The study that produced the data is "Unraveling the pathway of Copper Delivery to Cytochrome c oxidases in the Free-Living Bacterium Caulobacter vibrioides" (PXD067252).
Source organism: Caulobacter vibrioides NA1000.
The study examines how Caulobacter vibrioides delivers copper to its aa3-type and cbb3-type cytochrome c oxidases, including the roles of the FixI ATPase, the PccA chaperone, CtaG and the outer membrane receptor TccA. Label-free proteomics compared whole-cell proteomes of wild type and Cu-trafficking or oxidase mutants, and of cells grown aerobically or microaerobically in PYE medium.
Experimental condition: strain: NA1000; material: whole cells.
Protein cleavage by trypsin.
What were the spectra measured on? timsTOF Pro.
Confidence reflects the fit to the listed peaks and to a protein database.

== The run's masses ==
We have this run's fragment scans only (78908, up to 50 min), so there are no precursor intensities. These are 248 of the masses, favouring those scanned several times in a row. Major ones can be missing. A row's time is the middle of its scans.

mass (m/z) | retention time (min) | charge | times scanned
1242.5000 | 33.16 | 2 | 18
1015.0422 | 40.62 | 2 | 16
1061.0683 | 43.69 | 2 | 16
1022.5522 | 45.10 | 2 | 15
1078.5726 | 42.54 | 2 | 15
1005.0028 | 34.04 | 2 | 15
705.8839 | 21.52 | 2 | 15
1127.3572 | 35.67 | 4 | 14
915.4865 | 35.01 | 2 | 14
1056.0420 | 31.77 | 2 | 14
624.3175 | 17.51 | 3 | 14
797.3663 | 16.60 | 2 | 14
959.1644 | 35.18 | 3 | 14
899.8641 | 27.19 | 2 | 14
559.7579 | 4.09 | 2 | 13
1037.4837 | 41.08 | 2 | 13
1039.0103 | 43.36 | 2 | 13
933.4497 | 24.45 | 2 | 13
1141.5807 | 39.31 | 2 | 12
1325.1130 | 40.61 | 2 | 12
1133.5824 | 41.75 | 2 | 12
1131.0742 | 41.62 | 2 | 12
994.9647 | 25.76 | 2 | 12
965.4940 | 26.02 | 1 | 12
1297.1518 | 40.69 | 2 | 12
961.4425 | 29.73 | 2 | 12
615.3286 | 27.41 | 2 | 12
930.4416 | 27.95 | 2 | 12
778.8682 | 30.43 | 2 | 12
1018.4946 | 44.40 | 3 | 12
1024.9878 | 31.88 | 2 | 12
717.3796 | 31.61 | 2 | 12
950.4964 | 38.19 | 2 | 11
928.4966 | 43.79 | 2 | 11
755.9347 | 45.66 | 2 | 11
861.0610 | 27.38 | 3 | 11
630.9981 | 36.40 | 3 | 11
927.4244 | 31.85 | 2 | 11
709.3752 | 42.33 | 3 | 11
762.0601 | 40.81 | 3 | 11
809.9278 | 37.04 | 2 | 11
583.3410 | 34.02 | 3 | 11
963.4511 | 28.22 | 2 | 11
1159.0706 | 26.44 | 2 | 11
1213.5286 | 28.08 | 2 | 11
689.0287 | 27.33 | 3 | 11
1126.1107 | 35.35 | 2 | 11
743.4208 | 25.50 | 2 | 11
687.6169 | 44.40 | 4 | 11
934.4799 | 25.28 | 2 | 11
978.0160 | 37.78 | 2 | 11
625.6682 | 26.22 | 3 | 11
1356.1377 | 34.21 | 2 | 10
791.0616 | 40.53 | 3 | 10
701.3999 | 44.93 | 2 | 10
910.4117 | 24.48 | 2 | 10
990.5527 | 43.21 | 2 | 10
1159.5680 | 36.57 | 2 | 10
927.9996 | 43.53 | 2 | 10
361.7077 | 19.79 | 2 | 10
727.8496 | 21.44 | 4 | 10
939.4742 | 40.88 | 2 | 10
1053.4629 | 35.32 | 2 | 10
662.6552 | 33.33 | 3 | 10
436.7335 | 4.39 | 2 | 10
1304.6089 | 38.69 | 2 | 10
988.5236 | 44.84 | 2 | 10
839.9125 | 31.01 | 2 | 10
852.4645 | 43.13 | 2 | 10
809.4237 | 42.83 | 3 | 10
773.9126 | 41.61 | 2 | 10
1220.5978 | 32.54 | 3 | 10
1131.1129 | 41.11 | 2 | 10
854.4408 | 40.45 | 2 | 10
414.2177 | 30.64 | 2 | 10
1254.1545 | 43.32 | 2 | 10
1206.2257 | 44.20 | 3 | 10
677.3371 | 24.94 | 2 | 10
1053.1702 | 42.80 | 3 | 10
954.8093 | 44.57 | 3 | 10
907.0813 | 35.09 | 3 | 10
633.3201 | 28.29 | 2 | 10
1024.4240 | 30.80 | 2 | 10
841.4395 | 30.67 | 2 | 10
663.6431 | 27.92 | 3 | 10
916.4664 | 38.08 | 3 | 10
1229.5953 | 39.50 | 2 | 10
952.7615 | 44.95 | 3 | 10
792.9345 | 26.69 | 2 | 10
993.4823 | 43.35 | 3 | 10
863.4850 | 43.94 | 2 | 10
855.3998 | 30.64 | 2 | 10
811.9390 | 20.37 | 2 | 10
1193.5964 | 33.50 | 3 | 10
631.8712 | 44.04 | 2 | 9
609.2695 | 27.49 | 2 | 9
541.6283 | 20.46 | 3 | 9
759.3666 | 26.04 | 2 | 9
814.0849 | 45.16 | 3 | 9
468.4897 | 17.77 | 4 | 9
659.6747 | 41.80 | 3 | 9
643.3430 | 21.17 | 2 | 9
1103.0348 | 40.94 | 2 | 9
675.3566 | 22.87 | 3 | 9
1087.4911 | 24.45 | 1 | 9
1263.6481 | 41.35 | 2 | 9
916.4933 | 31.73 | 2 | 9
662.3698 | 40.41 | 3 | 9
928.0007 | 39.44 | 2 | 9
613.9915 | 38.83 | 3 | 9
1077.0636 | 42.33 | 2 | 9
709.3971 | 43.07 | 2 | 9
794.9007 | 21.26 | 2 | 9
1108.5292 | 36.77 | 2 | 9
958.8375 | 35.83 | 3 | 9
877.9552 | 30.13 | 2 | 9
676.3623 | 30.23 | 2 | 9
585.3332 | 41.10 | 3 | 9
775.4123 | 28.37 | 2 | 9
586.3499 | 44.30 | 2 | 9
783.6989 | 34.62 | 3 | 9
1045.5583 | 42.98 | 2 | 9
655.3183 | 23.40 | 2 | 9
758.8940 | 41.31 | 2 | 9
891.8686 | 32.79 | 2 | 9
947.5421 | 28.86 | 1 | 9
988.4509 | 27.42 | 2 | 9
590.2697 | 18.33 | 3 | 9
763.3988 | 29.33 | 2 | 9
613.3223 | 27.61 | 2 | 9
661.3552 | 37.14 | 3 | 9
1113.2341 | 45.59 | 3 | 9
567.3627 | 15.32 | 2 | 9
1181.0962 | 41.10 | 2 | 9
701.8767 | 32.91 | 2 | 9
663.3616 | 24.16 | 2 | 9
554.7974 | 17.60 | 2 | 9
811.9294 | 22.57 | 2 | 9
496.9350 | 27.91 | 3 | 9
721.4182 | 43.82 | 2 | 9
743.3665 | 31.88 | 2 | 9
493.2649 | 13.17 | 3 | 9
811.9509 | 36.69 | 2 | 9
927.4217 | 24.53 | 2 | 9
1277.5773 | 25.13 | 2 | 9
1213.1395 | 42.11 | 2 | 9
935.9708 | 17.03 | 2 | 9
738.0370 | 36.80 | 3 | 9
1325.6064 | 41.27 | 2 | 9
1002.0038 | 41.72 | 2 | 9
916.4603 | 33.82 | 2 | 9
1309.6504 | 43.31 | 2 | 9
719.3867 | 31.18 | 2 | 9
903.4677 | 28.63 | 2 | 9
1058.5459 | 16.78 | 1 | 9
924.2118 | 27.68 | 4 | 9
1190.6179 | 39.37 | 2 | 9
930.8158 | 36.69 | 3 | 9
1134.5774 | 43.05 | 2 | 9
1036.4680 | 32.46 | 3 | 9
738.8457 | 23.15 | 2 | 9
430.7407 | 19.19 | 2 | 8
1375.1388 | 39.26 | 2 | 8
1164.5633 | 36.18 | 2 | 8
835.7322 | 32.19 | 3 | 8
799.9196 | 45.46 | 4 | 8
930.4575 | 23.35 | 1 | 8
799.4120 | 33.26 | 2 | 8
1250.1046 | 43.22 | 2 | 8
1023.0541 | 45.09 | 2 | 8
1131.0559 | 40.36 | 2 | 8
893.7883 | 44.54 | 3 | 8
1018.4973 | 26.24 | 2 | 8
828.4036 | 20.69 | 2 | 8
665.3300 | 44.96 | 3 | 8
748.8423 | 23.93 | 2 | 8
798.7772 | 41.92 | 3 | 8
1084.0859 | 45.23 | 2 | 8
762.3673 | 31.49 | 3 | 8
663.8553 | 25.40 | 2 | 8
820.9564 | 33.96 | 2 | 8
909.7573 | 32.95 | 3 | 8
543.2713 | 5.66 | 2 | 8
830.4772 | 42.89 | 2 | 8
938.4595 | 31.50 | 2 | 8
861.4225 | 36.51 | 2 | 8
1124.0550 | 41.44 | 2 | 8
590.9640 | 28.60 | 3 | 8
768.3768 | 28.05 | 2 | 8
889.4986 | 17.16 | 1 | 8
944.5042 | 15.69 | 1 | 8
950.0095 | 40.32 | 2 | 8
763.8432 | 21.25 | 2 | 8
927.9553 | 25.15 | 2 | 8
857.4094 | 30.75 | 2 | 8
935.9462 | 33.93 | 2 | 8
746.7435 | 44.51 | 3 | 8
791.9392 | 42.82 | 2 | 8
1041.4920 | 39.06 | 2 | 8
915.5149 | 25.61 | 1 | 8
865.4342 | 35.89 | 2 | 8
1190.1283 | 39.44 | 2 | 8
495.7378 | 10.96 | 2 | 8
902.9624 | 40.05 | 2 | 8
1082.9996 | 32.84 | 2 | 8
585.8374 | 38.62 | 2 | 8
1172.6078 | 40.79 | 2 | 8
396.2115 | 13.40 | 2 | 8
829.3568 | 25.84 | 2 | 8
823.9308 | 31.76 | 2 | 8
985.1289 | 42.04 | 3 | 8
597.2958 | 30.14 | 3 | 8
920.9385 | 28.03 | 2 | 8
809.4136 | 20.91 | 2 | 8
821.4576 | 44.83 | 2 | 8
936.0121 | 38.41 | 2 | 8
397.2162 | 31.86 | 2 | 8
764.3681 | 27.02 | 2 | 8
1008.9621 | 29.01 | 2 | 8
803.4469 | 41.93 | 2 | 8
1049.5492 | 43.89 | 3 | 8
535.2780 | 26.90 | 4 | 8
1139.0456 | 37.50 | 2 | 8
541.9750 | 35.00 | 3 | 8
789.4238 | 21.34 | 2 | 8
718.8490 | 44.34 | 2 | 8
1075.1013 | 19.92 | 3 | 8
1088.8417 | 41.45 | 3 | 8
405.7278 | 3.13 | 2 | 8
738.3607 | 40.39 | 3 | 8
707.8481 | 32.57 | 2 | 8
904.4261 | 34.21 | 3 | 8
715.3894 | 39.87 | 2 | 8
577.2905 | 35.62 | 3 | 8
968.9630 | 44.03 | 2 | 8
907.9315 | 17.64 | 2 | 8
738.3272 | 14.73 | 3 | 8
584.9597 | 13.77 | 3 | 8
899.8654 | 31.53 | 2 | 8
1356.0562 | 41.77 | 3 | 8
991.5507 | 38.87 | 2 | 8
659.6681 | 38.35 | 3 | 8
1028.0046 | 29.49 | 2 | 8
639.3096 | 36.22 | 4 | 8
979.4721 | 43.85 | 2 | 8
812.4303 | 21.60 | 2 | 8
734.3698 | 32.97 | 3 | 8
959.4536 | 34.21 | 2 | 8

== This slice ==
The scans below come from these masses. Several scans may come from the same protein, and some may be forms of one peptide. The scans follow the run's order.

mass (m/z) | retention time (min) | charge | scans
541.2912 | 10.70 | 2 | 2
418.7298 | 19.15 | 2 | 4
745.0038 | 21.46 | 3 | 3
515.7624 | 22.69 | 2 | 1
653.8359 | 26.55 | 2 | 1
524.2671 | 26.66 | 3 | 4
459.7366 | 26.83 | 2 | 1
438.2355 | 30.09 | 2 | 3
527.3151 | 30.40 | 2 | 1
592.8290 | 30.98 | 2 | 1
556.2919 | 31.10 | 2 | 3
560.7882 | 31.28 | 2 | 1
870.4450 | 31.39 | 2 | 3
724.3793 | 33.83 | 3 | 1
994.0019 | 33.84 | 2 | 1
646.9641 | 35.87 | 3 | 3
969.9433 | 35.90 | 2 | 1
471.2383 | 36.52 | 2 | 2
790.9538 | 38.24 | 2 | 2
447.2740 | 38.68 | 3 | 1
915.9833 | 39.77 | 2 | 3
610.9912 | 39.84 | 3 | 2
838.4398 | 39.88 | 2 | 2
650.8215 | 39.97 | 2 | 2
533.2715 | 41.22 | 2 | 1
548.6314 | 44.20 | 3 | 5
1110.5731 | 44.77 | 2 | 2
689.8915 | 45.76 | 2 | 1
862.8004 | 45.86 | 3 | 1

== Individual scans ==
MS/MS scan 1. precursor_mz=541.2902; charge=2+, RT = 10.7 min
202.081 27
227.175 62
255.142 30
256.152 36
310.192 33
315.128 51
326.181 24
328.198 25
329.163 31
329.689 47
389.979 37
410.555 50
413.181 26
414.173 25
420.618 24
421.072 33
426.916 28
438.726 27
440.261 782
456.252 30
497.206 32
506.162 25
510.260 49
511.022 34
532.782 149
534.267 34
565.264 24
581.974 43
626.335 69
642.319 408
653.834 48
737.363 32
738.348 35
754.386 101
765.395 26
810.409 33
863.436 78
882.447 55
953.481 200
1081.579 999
ID: KAQQADPAPR (high)
Matched peaks:
| m/z | ion |
|---|---|
| 440.261 | y4 |
| 626.335 | y6 |
| 754.386 | y7 |
| 882.447 | y8 |
| 953.481 | y9 |
| 328.198 | b3 |
| 456.252 | b4 |
| 642.319 | b6 |
| 810.409 | b8 |
| 255.142 | y2-NH3 |
| 326.181 | y3-NH3 |
| 737.363 | y7-NH3 |
| 310.192 | b3-H2O |
| 510.260 | b5-NH3 |
| 532.782 | parent-NH3^2 |
| 1081.579 | parent |
| 315.128 | int. QAD |

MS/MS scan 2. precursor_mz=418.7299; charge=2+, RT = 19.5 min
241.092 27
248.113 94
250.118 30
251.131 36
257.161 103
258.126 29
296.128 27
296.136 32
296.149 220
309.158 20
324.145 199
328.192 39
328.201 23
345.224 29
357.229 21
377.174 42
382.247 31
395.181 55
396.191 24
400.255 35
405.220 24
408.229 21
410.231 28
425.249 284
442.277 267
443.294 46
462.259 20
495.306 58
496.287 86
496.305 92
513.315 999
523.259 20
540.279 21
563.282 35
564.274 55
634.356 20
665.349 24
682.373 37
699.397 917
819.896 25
ID: HWAPAVR (high)
Matched peaks:
| m/z | ion |
|---|---|
| 345.224 | y3 |
| 442.277 | y4 |
| 513.315 | y5 |
| 257.161 | y5^2 |
| 699.397 | y6 |
| 324.145 | b2 |
| 395.181 | b3 |
| 563.282 | b5 |
| 328.201 | y3-NH3 |
| 425.249 | y4-NH3 |
| 496.287 | y5-NH3 |
| 682.373 | y6-NH3 |
| 377.174 | b3-H2O |
| 296.149 | a2 |
| 258.126 | int. WA |

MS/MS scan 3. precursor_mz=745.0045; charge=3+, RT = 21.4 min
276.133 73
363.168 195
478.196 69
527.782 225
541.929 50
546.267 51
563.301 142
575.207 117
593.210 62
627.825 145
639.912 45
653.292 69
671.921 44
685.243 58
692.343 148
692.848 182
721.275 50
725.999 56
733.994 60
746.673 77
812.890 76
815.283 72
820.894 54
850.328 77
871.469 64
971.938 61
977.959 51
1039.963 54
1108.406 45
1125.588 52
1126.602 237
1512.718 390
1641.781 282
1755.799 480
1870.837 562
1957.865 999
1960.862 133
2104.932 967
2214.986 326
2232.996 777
ID: GAFSDDQEEEAPSRPAGPHVH (high)
Matched peaks:
| m/z | ion |
|---|---|
| 527.782 | y10^2 |
| 1125.588 | y11 |
| 563.301 | y11^2 |
| 627.825 | y12^2 |
| 692.343 | y13^2 |
| 1512.718 | y14 |
| 820.894 | y15^2 |
| 1755.799 | y16 |
| 1870.837 | y17 |
| 1957.865 | y18 |
| 653.292 | y18^3 |
| 2104.932 | y19 |
| 725.999 | y20^3 |
| 276.133 | b3 |
| 363.168 | b4 |
| 478.196 | b5 |
| 593.210 | b6 |
| 721.275 | b7 |
| 850.328 | b8 |
| 1108.406 | b10 |
| 575.207 | b6-H2O |
| 1960.862 | b19-H2O |
| 2232.996 | parent |
| 692.848 | y13^2 13C |

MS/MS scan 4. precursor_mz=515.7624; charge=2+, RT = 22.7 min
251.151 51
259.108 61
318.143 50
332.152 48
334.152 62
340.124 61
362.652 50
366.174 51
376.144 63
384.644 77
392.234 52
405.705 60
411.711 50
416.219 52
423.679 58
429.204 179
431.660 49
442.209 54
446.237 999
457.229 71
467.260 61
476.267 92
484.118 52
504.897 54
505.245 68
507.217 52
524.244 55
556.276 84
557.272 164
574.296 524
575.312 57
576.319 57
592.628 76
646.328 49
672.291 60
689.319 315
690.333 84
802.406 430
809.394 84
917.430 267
ID: LDLDQPSSR (high)
Matched peaks:
| m/z | ion |
|---|---|
| 446.237 | y4 |
| 574.296 | y5 |
| 689.319 | y6 |
| 802.406 | y7 |
| 917.430 | y8 |
| 457.229 | b4 |
| 332.152 | y3-NH3 |
| 429.204 | y4-NH3 |
| 557.272 | y5-NH3 |
| 672.291 | y6-NH3 |

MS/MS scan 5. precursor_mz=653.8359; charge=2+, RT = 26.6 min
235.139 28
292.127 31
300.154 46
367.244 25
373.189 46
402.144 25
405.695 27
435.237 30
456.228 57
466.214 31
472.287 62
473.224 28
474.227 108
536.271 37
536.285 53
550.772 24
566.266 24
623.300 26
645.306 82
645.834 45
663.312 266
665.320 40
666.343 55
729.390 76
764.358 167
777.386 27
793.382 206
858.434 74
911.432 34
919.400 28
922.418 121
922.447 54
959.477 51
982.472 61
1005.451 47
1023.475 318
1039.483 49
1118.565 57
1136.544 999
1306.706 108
ID: AVLTEEQTM(+15.99)LR (high)
Matched peaks:
| m/z | ion |
|---|---|
| 435.237 | y3 |
| 536.285 | y4 |
| 793.382 | y6 |
| 922.418 | y7 |
| 1023.475 | y8 |
| 1136.544 | y9 |
| 472.287 | y4-CH4SO |
| 729.390 | y6-CH4SO |
| 959.477 | y8-CH4SO |
| 1005.451 | y8-H2O |
| 1118.565 | y9-H2O |
| 473.224 | int. LTEE |

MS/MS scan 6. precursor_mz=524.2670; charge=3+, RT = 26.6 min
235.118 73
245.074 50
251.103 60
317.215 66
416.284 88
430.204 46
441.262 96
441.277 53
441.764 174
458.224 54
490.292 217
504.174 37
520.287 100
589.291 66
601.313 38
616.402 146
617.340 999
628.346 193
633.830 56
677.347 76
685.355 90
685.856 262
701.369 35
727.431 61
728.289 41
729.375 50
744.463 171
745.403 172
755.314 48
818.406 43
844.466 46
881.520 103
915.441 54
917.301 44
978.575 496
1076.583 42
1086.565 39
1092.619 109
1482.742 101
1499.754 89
ID: AEDYNPHQSIVGIK (high)
Matched peaks:
| m/z | ion |
|---|---|
| 317.215 | y3 |
| 416.284 | y4 |
| 616.402 | y6 |
| 744.463 | y7 |
| 881.520 | y8 |
| 441.262 | y8^2 |
| 978.575 | y9 |
| 1092.619 | y10 |
| 628.346 | y11^2 |
| 685.856 | y12^2 |
| 1499.754 | y13 |
| 727.431 | y7-NH3 |
| 677.347 | y12-NH3^2 |
| 1482.742 | y13-NH3 |
| 235.118 | int. PH |
Likely co-fragmented peptide: SDVQPPFTR, 2+, precursor 523.76. Ions: y4 520.287, y5 617.340, y6 745.403, y7 844.466

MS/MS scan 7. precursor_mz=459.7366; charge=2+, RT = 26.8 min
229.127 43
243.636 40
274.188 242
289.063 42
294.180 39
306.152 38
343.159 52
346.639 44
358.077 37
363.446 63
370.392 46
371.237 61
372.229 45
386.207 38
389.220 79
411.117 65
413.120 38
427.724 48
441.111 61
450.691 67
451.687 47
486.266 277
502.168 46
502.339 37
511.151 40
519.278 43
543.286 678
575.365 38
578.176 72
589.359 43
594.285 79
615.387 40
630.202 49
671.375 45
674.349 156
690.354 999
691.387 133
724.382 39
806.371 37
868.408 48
ID: EVFGPDVR (high)
Matched peaks:
| m/z | ion |
|---|---|
| 274.188 | y2 |
| 486.266 | y4 |
| 243.636 | y4^2 |
| 543.286 | y5 |
| 690.354 | y6 |
| 386.207 | y7-H2O^2 |

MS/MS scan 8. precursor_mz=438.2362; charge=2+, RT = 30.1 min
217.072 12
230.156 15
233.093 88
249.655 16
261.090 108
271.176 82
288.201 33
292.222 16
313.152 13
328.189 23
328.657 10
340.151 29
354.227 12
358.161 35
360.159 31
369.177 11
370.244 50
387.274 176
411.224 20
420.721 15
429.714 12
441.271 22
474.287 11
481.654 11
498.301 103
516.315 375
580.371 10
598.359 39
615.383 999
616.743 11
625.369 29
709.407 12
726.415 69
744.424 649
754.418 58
ID: MEVEVLR (high)
Matched peaks:
| m/z | ion |
|---|---|
| 288.201 | y2 |
| 387.274 | y3 |
| 516.315 | y4 |
| 615.383 | y5 |
| 744.424 | y6 |
| 261.090 | b2 |
| 360.159 | b3 |
| 271.176 | y2-NH3 |
| 370.244 | y3-NH3 |
| 498.301 | y4-H2O |
| 249.655 | y4-H2O^2 |
| 598.359 | y5-NH3 |
| 726.415 | y6-H2O |
| 233.093 | a2 |
| 328.189 | int. VEV |
| 340.151 | int. EVE-H2O |
| 358.161 | int. EVE |
| 441.271 | int. VEVL |

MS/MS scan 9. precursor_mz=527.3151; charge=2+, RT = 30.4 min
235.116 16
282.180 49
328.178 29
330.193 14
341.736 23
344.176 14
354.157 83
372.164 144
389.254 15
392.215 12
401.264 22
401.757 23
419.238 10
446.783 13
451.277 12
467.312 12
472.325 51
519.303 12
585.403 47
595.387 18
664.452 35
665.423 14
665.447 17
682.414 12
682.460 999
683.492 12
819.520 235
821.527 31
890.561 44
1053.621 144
ID: YAHPIALLR (high)
Matched peaks:
| m/z | ion |
|---|---|
| 472.325 | y4 |
| 585.403 | y5 |
| 682.460 | y6 |
| 341.736 | y6^2 |
| 819.520 | y7 |
| 890.561 | y8 |
| 372.164 | b3 |
| 235.116 | b4^2 |
| 665.423 | y6-NH3 |
| 401.757 | y7-NH3^2 |
| 354.157 | b3-H2O |
| 344.176 | a3 |
| 1053.621 | parent |
| 282.180 | int. PIA |
| 419.238 | int. AHPI |

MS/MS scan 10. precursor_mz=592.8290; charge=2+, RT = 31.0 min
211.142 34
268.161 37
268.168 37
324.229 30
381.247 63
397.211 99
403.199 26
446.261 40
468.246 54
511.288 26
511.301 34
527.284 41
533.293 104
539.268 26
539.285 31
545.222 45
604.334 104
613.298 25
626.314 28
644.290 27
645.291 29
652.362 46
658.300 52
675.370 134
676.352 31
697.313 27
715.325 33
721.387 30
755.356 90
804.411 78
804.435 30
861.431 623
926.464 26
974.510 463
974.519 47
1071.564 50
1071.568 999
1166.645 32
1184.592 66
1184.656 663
ID: LPLGEAASEVAK (high)
Matched peaks:
| m/z | ion |
|---|---|
| 446.261 | y4 |
| 533.293 | y5 |
| 604.334 | y6 |
| 675.370 | y7 |
| 804.411 | y8 |
| 861.431 | y9 |
| 974.519 | y10 |
| 1071.568 | y11 |
| 211.142 | b2 |
| 324.229 | b3 |
| 381.247 | b4 |
| 652.362 | b7 |
| 527.284 | y11-H2O^2 |
| 721.387 | b8-H2O |
| 1184.656 | parent |
| 268.168 | int. PLG |
| 397.211 | int. PLGE |
| 468.246 | int. PLGEA |
| 539.285 | int. PLGEAA |

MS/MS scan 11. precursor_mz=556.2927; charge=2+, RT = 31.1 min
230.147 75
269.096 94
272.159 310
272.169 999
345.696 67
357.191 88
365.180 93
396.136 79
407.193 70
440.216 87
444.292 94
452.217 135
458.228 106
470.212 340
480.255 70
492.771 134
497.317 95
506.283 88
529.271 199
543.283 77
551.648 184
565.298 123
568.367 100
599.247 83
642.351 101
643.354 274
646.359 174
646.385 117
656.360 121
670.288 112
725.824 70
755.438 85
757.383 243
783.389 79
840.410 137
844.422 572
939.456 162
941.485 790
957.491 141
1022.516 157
ID: GPLSDLAADPR (high)
Matched peaks:
| m/z | ion |
|---|---|
| 272.169 | y2 |
| 458.228 | y4 |
| 529.271 | y5 |
| 642.351 | y6 |
| 757.383 | y7 |
| 844.422 | y8 |
| 957.491 | y9 |
| 840.410 | b9 |
| 440.216 | y4-H2O |
| 452.217 | b5-H2O |
| 565.298 | b6-H2O |

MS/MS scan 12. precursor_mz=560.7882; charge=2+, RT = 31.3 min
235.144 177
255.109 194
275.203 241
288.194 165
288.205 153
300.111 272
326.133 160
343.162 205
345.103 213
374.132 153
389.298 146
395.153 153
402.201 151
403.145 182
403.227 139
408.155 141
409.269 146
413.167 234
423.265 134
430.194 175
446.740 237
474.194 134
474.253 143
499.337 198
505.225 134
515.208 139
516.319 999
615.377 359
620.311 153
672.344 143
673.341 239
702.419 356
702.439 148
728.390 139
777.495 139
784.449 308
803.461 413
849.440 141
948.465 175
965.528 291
ID: MGETSVLLDR (high)
Matched peaks:
| m/z | ion |
|---|---|
| 403.227 | y3 |
| 516.319 | y4 |
| 615.377 | y5 |
| 702.419 | y6 |
| 803.461 | y7 |

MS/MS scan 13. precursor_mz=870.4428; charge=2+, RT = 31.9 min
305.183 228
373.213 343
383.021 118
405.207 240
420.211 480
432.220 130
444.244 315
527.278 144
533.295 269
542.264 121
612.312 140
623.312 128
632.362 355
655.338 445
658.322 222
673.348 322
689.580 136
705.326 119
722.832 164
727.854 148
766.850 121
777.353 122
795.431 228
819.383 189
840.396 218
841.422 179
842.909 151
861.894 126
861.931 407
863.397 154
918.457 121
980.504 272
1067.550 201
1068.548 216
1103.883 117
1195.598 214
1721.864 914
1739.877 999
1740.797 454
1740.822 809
ID: TALSATQSGAGYVLN(+0.98)GTK (high)
Matched peaks:
| m/z | ion |
|---|---|
| 305.183 | y3 |
| 420.211 | y4 |
| 533.295 | y5 |
| 632.362 | y6 |
| 795.431 | y7 |
| 980.504 | y10 |
| 1067.550 | y11 |
| 1195.598 | y12 |
| 727.854 | y15^2 |
| 373.213 | b4 |
| 444.244 | b5 |
| 673.348 | b7 |
| 527.278 | b6-H2O |
| 655.338 | b7-H2O |
| 861.931 | parent-NH3^2 |
| 1739.877 | parent |
| 1068.548 | y11 13C |

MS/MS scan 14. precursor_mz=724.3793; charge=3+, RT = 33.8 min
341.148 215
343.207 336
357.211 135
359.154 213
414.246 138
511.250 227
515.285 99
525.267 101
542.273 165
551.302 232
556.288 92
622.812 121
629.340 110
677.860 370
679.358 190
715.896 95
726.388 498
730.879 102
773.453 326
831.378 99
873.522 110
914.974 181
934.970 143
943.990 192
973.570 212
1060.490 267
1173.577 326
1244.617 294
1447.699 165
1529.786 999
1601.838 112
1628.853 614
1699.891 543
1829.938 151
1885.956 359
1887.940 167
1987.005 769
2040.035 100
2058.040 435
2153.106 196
ID: IATGEAVATLAIDEGAHHAPAR (high)
Matched peaks:
| m/z | ion |
|---|---|
| 343.207 | y3 |
| 414.246 | y4 |
| 551.302 | y5 |
| 1060.490 | y10 |
| 1173.577 | y11 |
| 1244.617 | y12 |
| 622.812 | y12^2 |
| 679.358 | y13^2 |
| 1529.786 | y15 |
| 1628.853 | y16 |
| 1699.891 | y17 |
| 1885.956 | y19 |
| 1987.005 | y20 |
| 2058.040 | y21 |
| 934.970 | y19-NH3^2 |
| 2040.035 | y21-H2O |
| 525.267 | b6-H2O |
| 357.211 | int. ATLA |

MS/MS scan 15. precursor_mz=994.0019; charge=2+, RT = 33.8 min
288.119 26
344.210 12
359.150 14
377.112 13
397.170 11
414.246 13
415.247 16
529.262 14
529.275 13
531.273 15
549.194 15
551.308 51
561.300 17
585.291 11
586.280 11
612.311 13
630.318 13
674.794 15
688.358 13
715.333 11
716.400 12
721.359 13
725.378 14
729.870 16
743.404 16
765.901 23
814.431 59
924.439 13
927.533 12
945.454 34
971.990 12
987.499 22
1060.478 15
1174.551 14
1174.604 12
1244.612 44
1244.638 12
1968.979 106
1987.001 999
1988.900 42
Compared with scan 14, the neutral mass is about 184.13 Da lighter. Shared peaks include scan 14's y4, y5, y10 and y12.
ID: TGEAVATLAIDEGAHHAPAR (high)
Matched peaks:
| m/z | ion |
|---|---|
| 414.246 | y4 |
| 551.308 | y5 |
| 688.358 | y6 |
| 945.454 | y9 |
| 1060.478 | y10 |
| 1244.612 | y12 |
| 729.870 | y14^2 |
| 288.119 | b3 |
| 359.150 | b4 |
| 529.262 | b6 |
| 630.318 | b7 |
| 743.404 | b8 |
| 814.431 | b9 |
| 927.533 | b10 |
| 721.359 | y14-NH3^2 |
| 612.311 | b7-H2O |
| 725.378 | b8-H2O |
| 1987.001 | parent |

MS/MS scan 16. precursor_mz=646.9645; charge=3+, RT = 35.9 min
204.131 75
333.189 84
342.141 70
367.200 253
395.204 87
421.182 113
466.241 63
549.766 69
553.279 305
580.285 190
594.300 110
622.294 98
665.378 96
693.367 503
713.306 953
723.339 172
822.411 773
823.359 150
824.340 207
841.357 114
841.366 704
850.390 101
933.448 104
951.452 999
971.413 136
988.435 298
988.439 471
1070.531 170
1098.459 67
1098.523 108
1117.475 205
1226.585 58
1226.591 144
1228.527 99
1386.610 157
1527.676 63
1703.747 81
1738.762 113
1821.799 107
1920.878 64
ID: VTGHAGGLEEFQC(+57.02)WYGK (high)
Matched peaks:
| m/z | ion |
|---|---|
| 204.131 | y2 |
| 367.200 | y3 |
| 553.279 | y4 |
| 713.306 | y5 |
| 841.366 | y6 |
| 421.182 | y6^2 |
| 988.435 | y7 |
| 1117.475 | y8 |
| 1738.762 | y15 |
| 395.204 | b4 |
| 466.241 | b5 |
| 580.285 | b7 |
| 693.367 | b8 |
| 822.411 | b9 |
| 951.452 | b10 |
| 1098.523 | b11 |
| 549.766 | b11^2 |
| 1226.585 | b12 |
| 1386.610 | b13 |
| 824.340 | y6-NH3 |
| 971.413 | y7-NH3 |
| 1821.799 | y16-H2O |
| 933.448 | b10-H2O |
| 1070.531 | a11 |

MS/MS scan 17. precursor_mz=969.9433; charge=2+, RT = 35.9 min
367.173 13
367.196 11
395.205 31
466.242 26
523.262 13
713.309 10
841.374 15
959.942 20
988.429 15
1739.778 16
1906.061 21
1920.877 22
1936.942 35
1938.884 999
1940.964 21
Same neutral mass as scan 16, in a different charge state and at about the same time. Shared peaks include that scan's b4, b5, y3, y5, y6 and y7.
ID: VTGHAGGLEEFQC(+57.02)WYGK (fairly high)
Matched peaks:
| m/z | ion |
|---|---|
| 367.196 | y3 |
| 713.309 | y5 |
| 841.374 | y6 |
| 988.429 | y7 |
| 395.205 | b4 |
| 466.242 | b5 |
| 523.262 | b6 |
| 1938.884 | parent |

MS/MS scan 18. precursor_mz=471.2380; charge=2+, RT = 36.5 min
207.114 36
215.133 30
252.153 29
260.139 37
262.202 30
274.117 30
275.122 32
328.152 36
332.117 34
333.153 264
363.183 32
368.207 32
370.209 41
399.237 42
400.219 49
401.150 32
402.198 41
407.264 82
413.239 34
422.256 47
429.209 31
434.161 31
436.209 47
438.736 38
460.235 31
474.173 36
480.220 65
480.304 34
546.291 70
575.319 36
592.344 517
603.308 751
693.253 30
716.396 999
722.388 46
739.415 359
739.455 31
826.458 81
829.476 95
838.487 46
ID: DSFNAFLK (high)
Matched peaks:
| m/z | ion |
|---|---|
| 407.264 | y3 |
| 592.344 | y5 |
| 739.415 | y6 |
| 370.209 | y6^2 |
| 575.319 | y5-NH3 |
| 722.388 | y6-NH3 |
| 333.153 | int. FNA |
| 480.220 | int. FNAF |
Likely co-fragmented peptide: LLLGELER, 2+, precursor 471.78. Ions: y4 546.291, y5 603.308, y6 716.396, y7 829.476

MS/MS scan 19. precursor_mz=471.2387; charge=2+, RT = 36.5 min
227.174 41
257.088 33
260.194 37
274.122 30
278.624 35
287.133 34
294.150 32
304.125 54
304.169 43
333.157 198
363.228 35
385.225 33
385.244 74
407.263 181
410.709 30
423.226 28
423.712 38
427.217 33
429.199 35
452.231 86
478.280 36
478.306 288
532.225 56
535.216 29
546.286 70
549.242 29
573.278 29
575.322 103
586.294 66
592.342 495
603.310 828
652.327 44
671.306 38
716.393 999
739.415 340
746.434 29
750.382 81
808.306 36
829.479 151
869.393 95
Same precursor as scan 18 and at about the same time. The peaks in common include that scan's y3, y5 and y6.
ID: DSFNAFLK (high)
Matched peaks:
| m/z | ion |
|---|---|
| 260.194 | y2 |
| 407.263 | y3 |
| 478.306 | y4 |
| 592.342 | y5 |
| 739.415 | y6 |
| 535.216 | b5 |
| 575.322 | y5-NH3 |
| 333.157 | int. FNA |
Likely co-fragmented peptide: LLLGELER, 2+, precursor 471.78. Ions: b2 227.174, y4 546.286, y5 603.310, y6 716.393, y7 829.479

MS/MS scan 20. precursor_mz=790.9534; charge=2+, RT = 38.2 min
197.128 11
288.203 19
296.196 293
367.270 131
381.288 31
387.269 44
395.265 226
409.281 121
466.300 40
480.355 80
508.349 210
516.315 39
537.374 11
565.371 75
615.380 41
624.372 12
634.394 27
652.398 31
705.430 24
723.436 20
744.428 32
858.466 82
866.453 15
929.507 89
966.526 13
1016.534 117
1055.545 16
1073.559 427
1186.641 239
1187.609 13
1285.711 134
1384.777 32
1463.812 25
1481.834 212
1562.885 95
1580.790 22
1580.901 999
ID: VPVVLGSANEVEVIR (high)
Matched peaks:
| m/z | ion |
|---|---|
| 288.203 | y2 |
| 387.269 | y3 |
| 516.315 | y4 |
| 615.380 | y5 |
| 744.428 | y6 |
| 858.466 | y7 |
| 929.507 | y8 |
| 1016.534 | y9 |
| 1073.559 | y10 |
| 1186.641 | y11 |
| 1285.711 | y12 |
| 1384.777 | y13 |
| 1481.834 | y14 |
| 197.128 | b2 |
| 296.196 | b3 |
| 395.265 | b4 |
| 508.349 | b5 |
| 565.371 | b6 |
| 652.398 | b7 |
| 723.436 | b8 |
| 966.526 | b10 |
| 1055.545 | y10-H2O |
| 1463.812 | y14-H2O |
| 634.394 | b7-H2O |
| 705.430 | b8-H2O |
| 367.270 | a4 |
| 480.355 | a5 |
| 537.374 | a6 |
| 1580.901 | parent |
| 409.281 | int. PVVL |
| 466.300 | int. PVVLG |

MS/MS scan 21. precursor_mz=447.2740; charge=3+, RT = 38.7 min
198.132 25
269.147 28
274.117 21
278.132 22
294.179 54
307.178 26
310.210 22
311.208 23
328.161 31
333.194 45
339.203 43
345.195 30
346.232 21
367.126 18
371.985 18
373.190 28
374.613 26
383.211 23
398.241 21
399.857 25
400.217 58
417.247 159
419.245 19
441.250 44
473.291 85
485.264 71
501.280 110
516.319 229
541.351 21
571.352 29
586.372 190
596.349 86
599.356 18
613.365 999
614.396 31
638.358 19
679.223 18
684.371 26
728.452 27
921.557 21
ID: KFGPALLPVIER (fairly high)
Matched peaks:
| m/z | ion |
|---|---|
| 417.247 | y3 |
| 516.319 | y4 |
| 613.365 | y5 |
| 333.194 | b3 |
| 501.280 | b5 |
| 400.217 | y3-NH3 |
| 596.349 | b6-H2O |
| 473.291 | a5 |
| 339.203 | int. GPAL |
| 373.190 | int. FGPA |

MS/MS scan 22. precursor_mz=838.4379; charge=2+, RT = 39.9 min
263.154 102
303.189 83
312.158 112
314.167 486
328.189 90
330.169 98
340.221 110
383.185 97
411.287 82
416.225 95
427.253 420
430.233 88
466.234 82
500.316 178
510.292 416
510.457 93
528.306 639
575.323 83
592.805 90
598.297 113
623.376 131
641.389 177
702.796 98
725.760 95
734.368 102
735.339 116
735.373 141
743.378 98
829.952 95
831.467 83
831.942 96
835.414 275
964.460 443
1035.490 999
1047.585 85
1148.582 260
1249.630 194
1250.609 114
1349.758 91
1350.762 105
ID: DVVLTIAETC(+57.02)AQISR (high)
Matched peaks:
| m/z | ion |
|---|---|
| 734.368 | y6 |
| 835.414 | y7 |
| 964.460 | y8 |
| 1035.490 | y9 |
| 1148.582 | y10 |
| 1249.630 | y11 |
| 427.253 | b4 |
| 528.306 | b5 |
| 641.389 | b6 |
| 510.292 | b5-H2O |
| 623.376 | b6-H2O |

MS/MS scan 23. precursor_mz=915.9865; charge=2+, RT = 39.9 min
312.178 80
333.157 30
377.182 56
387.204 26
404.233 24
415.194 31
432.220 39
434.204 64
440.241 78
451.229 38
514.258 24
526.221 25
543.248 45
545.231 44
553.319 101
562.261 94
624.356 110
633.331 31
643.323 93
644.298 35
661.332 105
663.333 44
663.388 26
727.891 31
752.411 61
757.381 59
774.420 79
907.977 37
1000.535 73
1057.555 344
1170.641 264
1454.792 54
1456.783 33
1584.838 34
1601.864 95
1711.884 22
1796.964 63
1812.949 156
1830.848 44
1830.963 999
ID: TQFGQVIGTFQALQHR (high)
Matched peaks:
| m/z | ion |
|---|---|
| 312.178 | y2 |
| 440.241 | y3 |
| 553.319 | y4 |
| 624.356 | y5 |
| 752.411 | y6 |
| 1000.535 | y8 |
| 1057.555 | y9 |
| 1170.641 | y10 |
| 1454.792 | y13 |
| 727.891 | y13^2 |
| 1601.864 | y14 |
| 377.182 | b3 |
| 434.204 | b4 |
| 562.261 | b5 |
| 661.332 | b6 |
| 774.420 | b7 |
| 1584.838 | y14-NH3 |
| 1711.884 | y15-H2O |
| 545.231 | b5-NH3 |
| 643.323 | b6-H2O |
| 644.298 | b6-NH3 |
| 757.381 | b7-NH3 |
| 633.331 | a6 |
| 1830.963 | parent |
| 333.157 | int. QFG |

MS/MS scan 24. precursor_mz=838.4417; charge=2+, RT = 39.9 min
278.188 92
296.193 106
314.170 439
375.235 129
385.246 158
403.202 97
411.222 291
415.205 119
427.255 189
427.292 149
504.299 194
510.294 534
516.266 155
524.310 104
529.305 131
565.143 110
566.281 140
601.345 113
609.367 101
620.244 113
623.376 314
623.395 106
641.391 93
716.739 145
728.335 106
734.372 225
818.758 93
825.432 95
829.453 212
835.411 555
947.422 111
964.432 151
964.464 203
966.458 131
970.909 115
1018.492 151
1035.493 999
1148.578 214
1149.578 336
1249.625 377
Same precursor as scan 22 and at about the same time. Shared peaks include scan 22's b4, b6, y6, y7, y8, y9, y10 and y11.
ID: DVVLTIAETC(+57.02)AQISR (high)
Matched peaks:
| m/z | ion |
|---|---|
| 375.235 | y3 |
| 734.372 | y6 |
| 835.411 | y7 |
| 964.464 | y8 |
| 1035.493 | y9 |
| 1148.578 | y10 |
| 1249.625 | y11 |
| 314.170 | b3 |
| 427.255 | b4 |
| 641.391 | b6 |
| 947.422 | y8-NH3 |
| 566.281 | y10-NH3^2 |
| 510.294 | b5-H2O |
| 623.376 | b6-H2O |
| 427.292 | int. VLTI |

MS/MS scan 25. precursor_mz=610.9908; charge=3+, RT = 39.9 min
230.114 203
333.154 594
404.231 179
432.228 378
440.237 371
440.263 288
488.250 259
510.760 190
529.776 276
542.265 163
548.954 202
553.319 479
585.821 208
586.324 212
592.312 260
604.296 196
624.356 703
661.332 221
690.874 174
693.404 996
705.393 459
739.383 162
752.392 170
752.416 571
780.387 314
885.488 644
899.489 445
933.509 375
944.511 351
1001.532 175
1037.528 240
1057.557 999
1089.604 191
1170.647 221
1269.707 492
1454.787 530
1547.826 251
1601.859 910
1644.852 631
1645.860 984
The same neutral mass as scan 23, at another charge and at about the same time. The peaks in common include scan 23's y3, y4, y5, y6, y9, y10, y13 and y14.
ID: TQFGQVIGTFQALQHR (high)
Matched peaks:
| m/z | ion |
|---|---|
| 440.237 | y3 |
| 553.319 | y4 |
| 624.356 | y5 |
| 752.416 | y6 |
| 899.489 | y7 |
| 1057.557 | y9 |
| 1170.647 | y10 |
| 585.821 | y10^2 |
| 1269.707 | y11 |
| 1454.787 | y13 |
| 1601.859 | y14 |
| 230.114 | b2 |
| 661.332 | b6 |
| 690.874 | y12-NH3^2 |
| 333.154 | int. QFG |
| 432.228 | int. FGQV |
| 586.324 | y10^2 13C |
Likely co-fragmented peptide: MGVDILVMGGTK, 2+, precursor 610.82. Ions: y6 592.312, y7 705.393, y9 933.509, y11 1089.604

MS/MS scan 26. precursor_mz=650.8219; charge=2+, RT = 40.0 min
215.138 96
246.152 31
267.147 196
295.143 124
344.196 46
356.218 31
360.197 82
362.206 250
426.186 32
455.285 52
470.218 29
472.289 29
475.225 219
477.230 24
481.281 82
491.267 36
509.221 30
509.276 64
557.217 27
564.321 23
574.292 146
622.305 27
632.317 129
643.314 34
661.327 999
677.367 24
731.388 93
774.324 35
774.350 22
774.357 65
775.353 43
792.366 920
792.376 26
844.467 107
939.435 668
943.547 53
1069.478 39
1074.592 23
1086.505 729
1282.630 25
ID: TIFFMSVDNAR (high)
Matched peaks:
| m/z | ion |
|---|---|
| 246.152 | y2 |
| 360.197 | y3 |
| 475.225 | y4 |
| 574.292 | y5 |
| 661.327 | y6 |
| 792.366 | y7 |
| 939.435 | y8 |
| 470.218 | y8^2 |
| 1086.505 | y9 |
| 215.138 | b2 |
| 362.206 | b3 |
| 509.276 | b4 |
| 643.314 | y6-H2O |
| 774.357 | y7-H2O |
| 775.353 | y7-NH3 |
| 1069.478 | y9-NH3 |
| 344.196 | b3-H2O |
| 491.267 | b4-H2O |
| 622.305 | b5-H2O |
| 481.281 | a4 |
| 267.147 | int. FF-CO |
| 295.143 | int. FF |
| 426.186 | int. FFM |
Likely co-fragmented peptide: LLEVLVC(+57.02)PVTR, 2+, precursor 649.88. Ions: b3 356.218, b4 455.285, y4 472.289, y5 632.317, y6 731.388, y7 844.467

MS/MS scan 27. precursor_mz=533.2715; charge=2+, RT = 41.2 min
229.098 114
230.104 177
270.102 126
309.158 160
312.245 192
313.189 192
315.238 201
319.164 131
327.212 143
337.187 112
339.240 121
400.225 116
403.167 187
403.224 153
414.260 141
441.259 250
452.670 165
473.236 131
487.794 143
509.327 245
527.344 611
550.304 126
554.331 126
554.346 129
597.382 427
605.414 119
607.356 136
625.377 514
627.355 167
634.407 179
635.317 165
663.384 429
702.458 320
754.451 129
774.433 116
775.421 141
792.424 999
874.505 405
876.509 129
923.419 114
ID: C(+57.02)LEIFDLR (high)
Matched peaks:
| m/z | ion |
|---|---|
| 403.224 | y3 |
| 550.304 | y4 |
| 663.384 | y5 |
| 792.424 | y6 |
| 403.167 | b3 |
Likely co-fragmented peptide: RGLNIAVGDPLFVVK, 3+, precursor 533.32. Ions: b4 441.259, b5 554.346, b6 625.377, y6 702.458, y8 874.505

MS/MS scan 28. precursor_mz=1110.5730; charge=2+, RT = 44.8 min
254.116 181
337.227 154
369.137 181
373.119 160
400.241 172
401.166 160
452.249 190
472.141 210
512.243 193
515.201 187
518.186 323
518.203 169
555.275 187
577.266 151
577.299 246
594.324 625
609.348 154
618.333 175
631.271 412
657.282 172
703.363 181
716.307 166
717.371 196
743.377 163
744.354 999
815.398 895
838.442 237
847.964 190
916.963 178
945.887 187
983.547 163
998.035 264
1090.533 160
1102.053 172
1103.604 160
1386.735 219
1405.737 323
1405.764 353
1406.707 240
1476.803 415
ID: unknown

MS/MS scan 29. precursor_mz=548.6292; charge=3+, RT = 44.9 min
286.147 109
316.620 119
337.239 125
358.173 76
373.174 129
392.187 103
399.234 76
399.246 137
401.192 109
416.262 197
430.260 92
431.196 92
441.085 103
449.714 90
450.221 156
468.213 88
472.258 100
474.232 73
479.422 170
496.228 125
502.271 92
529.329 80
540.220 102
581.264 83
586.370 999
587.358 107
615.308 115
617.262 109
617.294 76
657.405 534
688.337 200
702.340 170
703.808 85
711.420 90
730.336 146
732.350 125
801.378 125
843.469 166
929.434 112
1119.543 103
ID: VSPFADAIDAAGLLQR (fairly high)
Matched peaks:
| m/z | ion |
|---|---|
| 416.262 | y3 |
| 586.370 | y5 |
| 657.405 | y6 |
| 843.469 | y8 |
| 502.271 | b5 |
| 617.294 | b6 |
| 688.337 | b7 |
| 399.234 | y3-NH3 |
| 711.420 | y7-NH3 |
| 431.196 | int. PFAD |

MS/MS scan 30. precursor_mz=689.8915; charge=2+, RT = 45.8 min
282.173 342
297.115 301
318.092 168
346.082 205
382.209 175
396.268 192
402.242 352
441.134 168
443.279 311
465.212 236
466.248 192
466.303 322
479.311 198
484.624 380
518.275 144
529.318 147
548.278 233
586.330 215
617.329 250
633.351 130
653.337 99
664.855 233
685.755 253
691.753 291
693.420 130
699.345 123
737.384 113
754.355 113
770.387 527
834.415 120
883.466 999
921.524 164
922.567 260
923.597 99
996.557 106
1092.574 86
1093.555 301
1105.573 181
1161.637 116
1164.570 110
ID: LTPALIAYVFDR (fairly high)
Matched peaks:
| m/z | ion |
|---|---|
| 699.345 | y5 |
| 770.387 | y6 |
| 883.466 | y7 |
| 996.557 | y8 |
| 633.351 | y11^2 |
| 518.275 | y4-H2O |
| 466.303 | int. PALIA |

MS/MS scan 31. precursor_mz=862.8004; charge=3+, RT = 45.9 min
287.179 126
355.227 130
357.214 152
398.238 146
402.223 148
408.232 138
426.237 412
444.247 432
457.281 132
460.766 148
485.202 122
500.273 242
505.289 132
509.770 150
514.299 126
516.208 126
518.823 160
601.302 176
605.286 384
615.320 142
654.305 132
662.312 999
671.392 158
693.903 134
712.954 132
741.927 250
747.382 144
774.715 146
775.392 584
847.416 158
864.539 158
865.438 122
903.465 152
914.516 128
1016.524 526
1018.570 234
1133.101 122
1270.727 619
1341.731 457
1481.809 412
ID: TLAASPLLSTAMIAASALQLGGSDAQK (fairly high)
Matched peaks:
| m/z | ion |
|---|---|
| 605.286 | y6 |
| 662.312 | y7 |
| 775.392 | y8 |
| 903.465 | y9 |
| 1016.524 | y10 |
| 357.214 | b4 |
| 444.247 | b5 |
| 1270.727 | b13 |
| 1341.731 | b14 |
| 426.237 | b5-H2O |
| 1481.809 | b16-H2O |

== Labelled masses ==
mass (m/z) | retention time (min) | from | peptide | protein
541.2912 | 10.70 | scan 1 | KAQQADPAPR | Uncharacterized protein (A0A0H3CE94)
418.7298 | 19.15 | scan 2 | HWAPAVR | fbp
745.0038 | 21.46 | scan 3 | GAFSDDQEEEAPSRPAGPHVH | Uncharacterized protein (A0A0H3C9Y6)
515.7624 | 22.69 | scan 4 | LDLDQPSSR | Uncharacterized protein (A0A0H3CE94)
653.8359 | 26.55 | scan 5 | AVLTEEQTM(+15.99)LR | Acyl-CoA dehydrogenase, short-chain specific (A0A0H3C889)
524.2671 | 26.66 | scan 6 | AEDYNPHQSIVGIK | fabZ
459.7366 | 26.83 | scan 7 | EVFGPDVR | cicA
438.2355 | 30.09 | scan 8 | MEVEVLR | fabZ
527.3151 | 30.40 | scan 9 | YAHPIALLR | bioC
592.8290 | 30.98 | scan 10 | LPLGEAASEVAK | rsmI
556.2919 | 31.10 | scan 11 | GPLSDLAADPR | rsmI
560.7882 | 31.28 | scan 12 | MGETSVLLDR | bioC
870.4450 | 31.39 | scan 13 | TALSATQSGAGYVLN(+0.98)GTK | Acyl-CoA dehydrogenase, short-chain specific (A0A0H3C889)
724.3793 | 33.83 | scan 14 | IATGEAVATLAIDEGAHHAPAR | Acyl-CoA dehydrogenase, short-chain specific (A0A0H3C889)
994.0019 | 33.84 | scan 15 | TGEAVATLAIDEGAHHAPAR | Acyl-CoA dehydrogenase, short-chain specific (A0A0H3C889)
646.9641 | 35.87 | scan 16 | VTGHAGGLEEFQC(+57.02)WYGK | Conserved hypothetical membrane protein (A0A0H3CAA0)
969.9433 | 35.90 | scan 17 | VTGHAGGLEEFQC(+57.02)WYGK | Conserved hypothetical membrane protein (A0A0H3CAA0)
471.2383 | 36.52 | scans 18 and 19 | DSFNAFLK | cicA
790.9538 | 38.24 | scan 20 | VPVVLGSANEVEVIR | fbp
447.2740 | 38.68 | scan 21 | KFGPALLPVIER | Conserved hypothetical membrane protein (A0A0H3CAA0)
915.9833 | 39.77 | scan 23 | TQFGQVIGTFQALQHR | Acyl-CoA dehydrogenase, short-chain specific (A0A0H3C889)
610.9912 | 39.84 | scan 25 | TQFGQVIGTFQALQHR | Acyl-CoA dehydrogenase, short-chain specific (A0A0H3C889)
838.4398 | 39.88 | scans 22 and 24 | DVVLTIAETC(+57.02)AQISR | fbp
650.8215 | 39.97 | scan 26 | TIFFMSVDNAR | fabZ
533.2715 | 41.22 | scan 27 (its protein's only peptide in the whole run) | C(+57.02)LEIFDLR | GntR-family transcriptional regulator (A0A0H3C8C4) (rests on one peptide)
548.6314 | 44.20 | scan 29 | VSPFADAIDAAGLLQR | bioC
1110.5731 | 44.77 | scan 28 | unassigned | -
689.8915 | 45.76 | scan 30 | LTPALIAYVFDR | cicA
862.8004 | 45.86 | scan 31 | TLAASPLLSTAMIAASALQLGGSDAQK | Acyl-CoA dehydrogenase, short-chain specific (A0A0H3C889)

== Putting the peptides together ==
- Scans 1 and 4: 2 peptides of Uncharacterized protein (CCNA_03863, A0A0H3CE94). These scans cover residues 72-80 and 118-127 of its 136 residues.
- Scans 2, 20, 22 and 24: 3 peptides of Fructose-1,6-bisphosphatase class 1 (fbp, Q9A8G9). These scans cover residues 33-47, 216-222 and 316-330 of its 336 residues.
- Scans 5, 13, 14, 15, 23, 25 and 31: 6 peptides of Acyl-CoA dehydrogenase, short-chain specific (CCNA_02129, A0A0H3C889). These scans cover residues 2-12, 82-108, 115-154 and 267-282 of its 377 residues.
- Scans 6, 8 and 26: 3 peptides of 3-hydroxyacyl-[acyl-carrier-protein] dehydratase FabZ (fabZ, B8GWR2). These scans cover residues 34-47, 95-105 and 118-124 of its 159 residues.
- Scans 7, 18, 19 and 30: 3 peptides of Protein CicA (cicA, B8GX15). These scans cover residues 40-47, 61-72 and 184-191 of its 222 residues.
- Scans 9, 12 and 29: 3 peptides of Biotin synthesis protein bioC (bioC, A0A0H3C6I4). These scans cover residues 174-189, 206-214 and 219-228 of its 303 residues.
- Scans 10 and 11: 2 peptides of Ribosomal RNA small subunit methyltransferase I (rsmI, A0A0H3C5A7). These scans cover residues 213-223 and 259-270 of its 290 residues.
- Scans 16, 17 and 21: 2 peptides of Conserved hypothetical membrane protein (CCNA_02278, A0A0H3CAA0). These scans cover residues 87-103 and 157-168 of its 202 residues.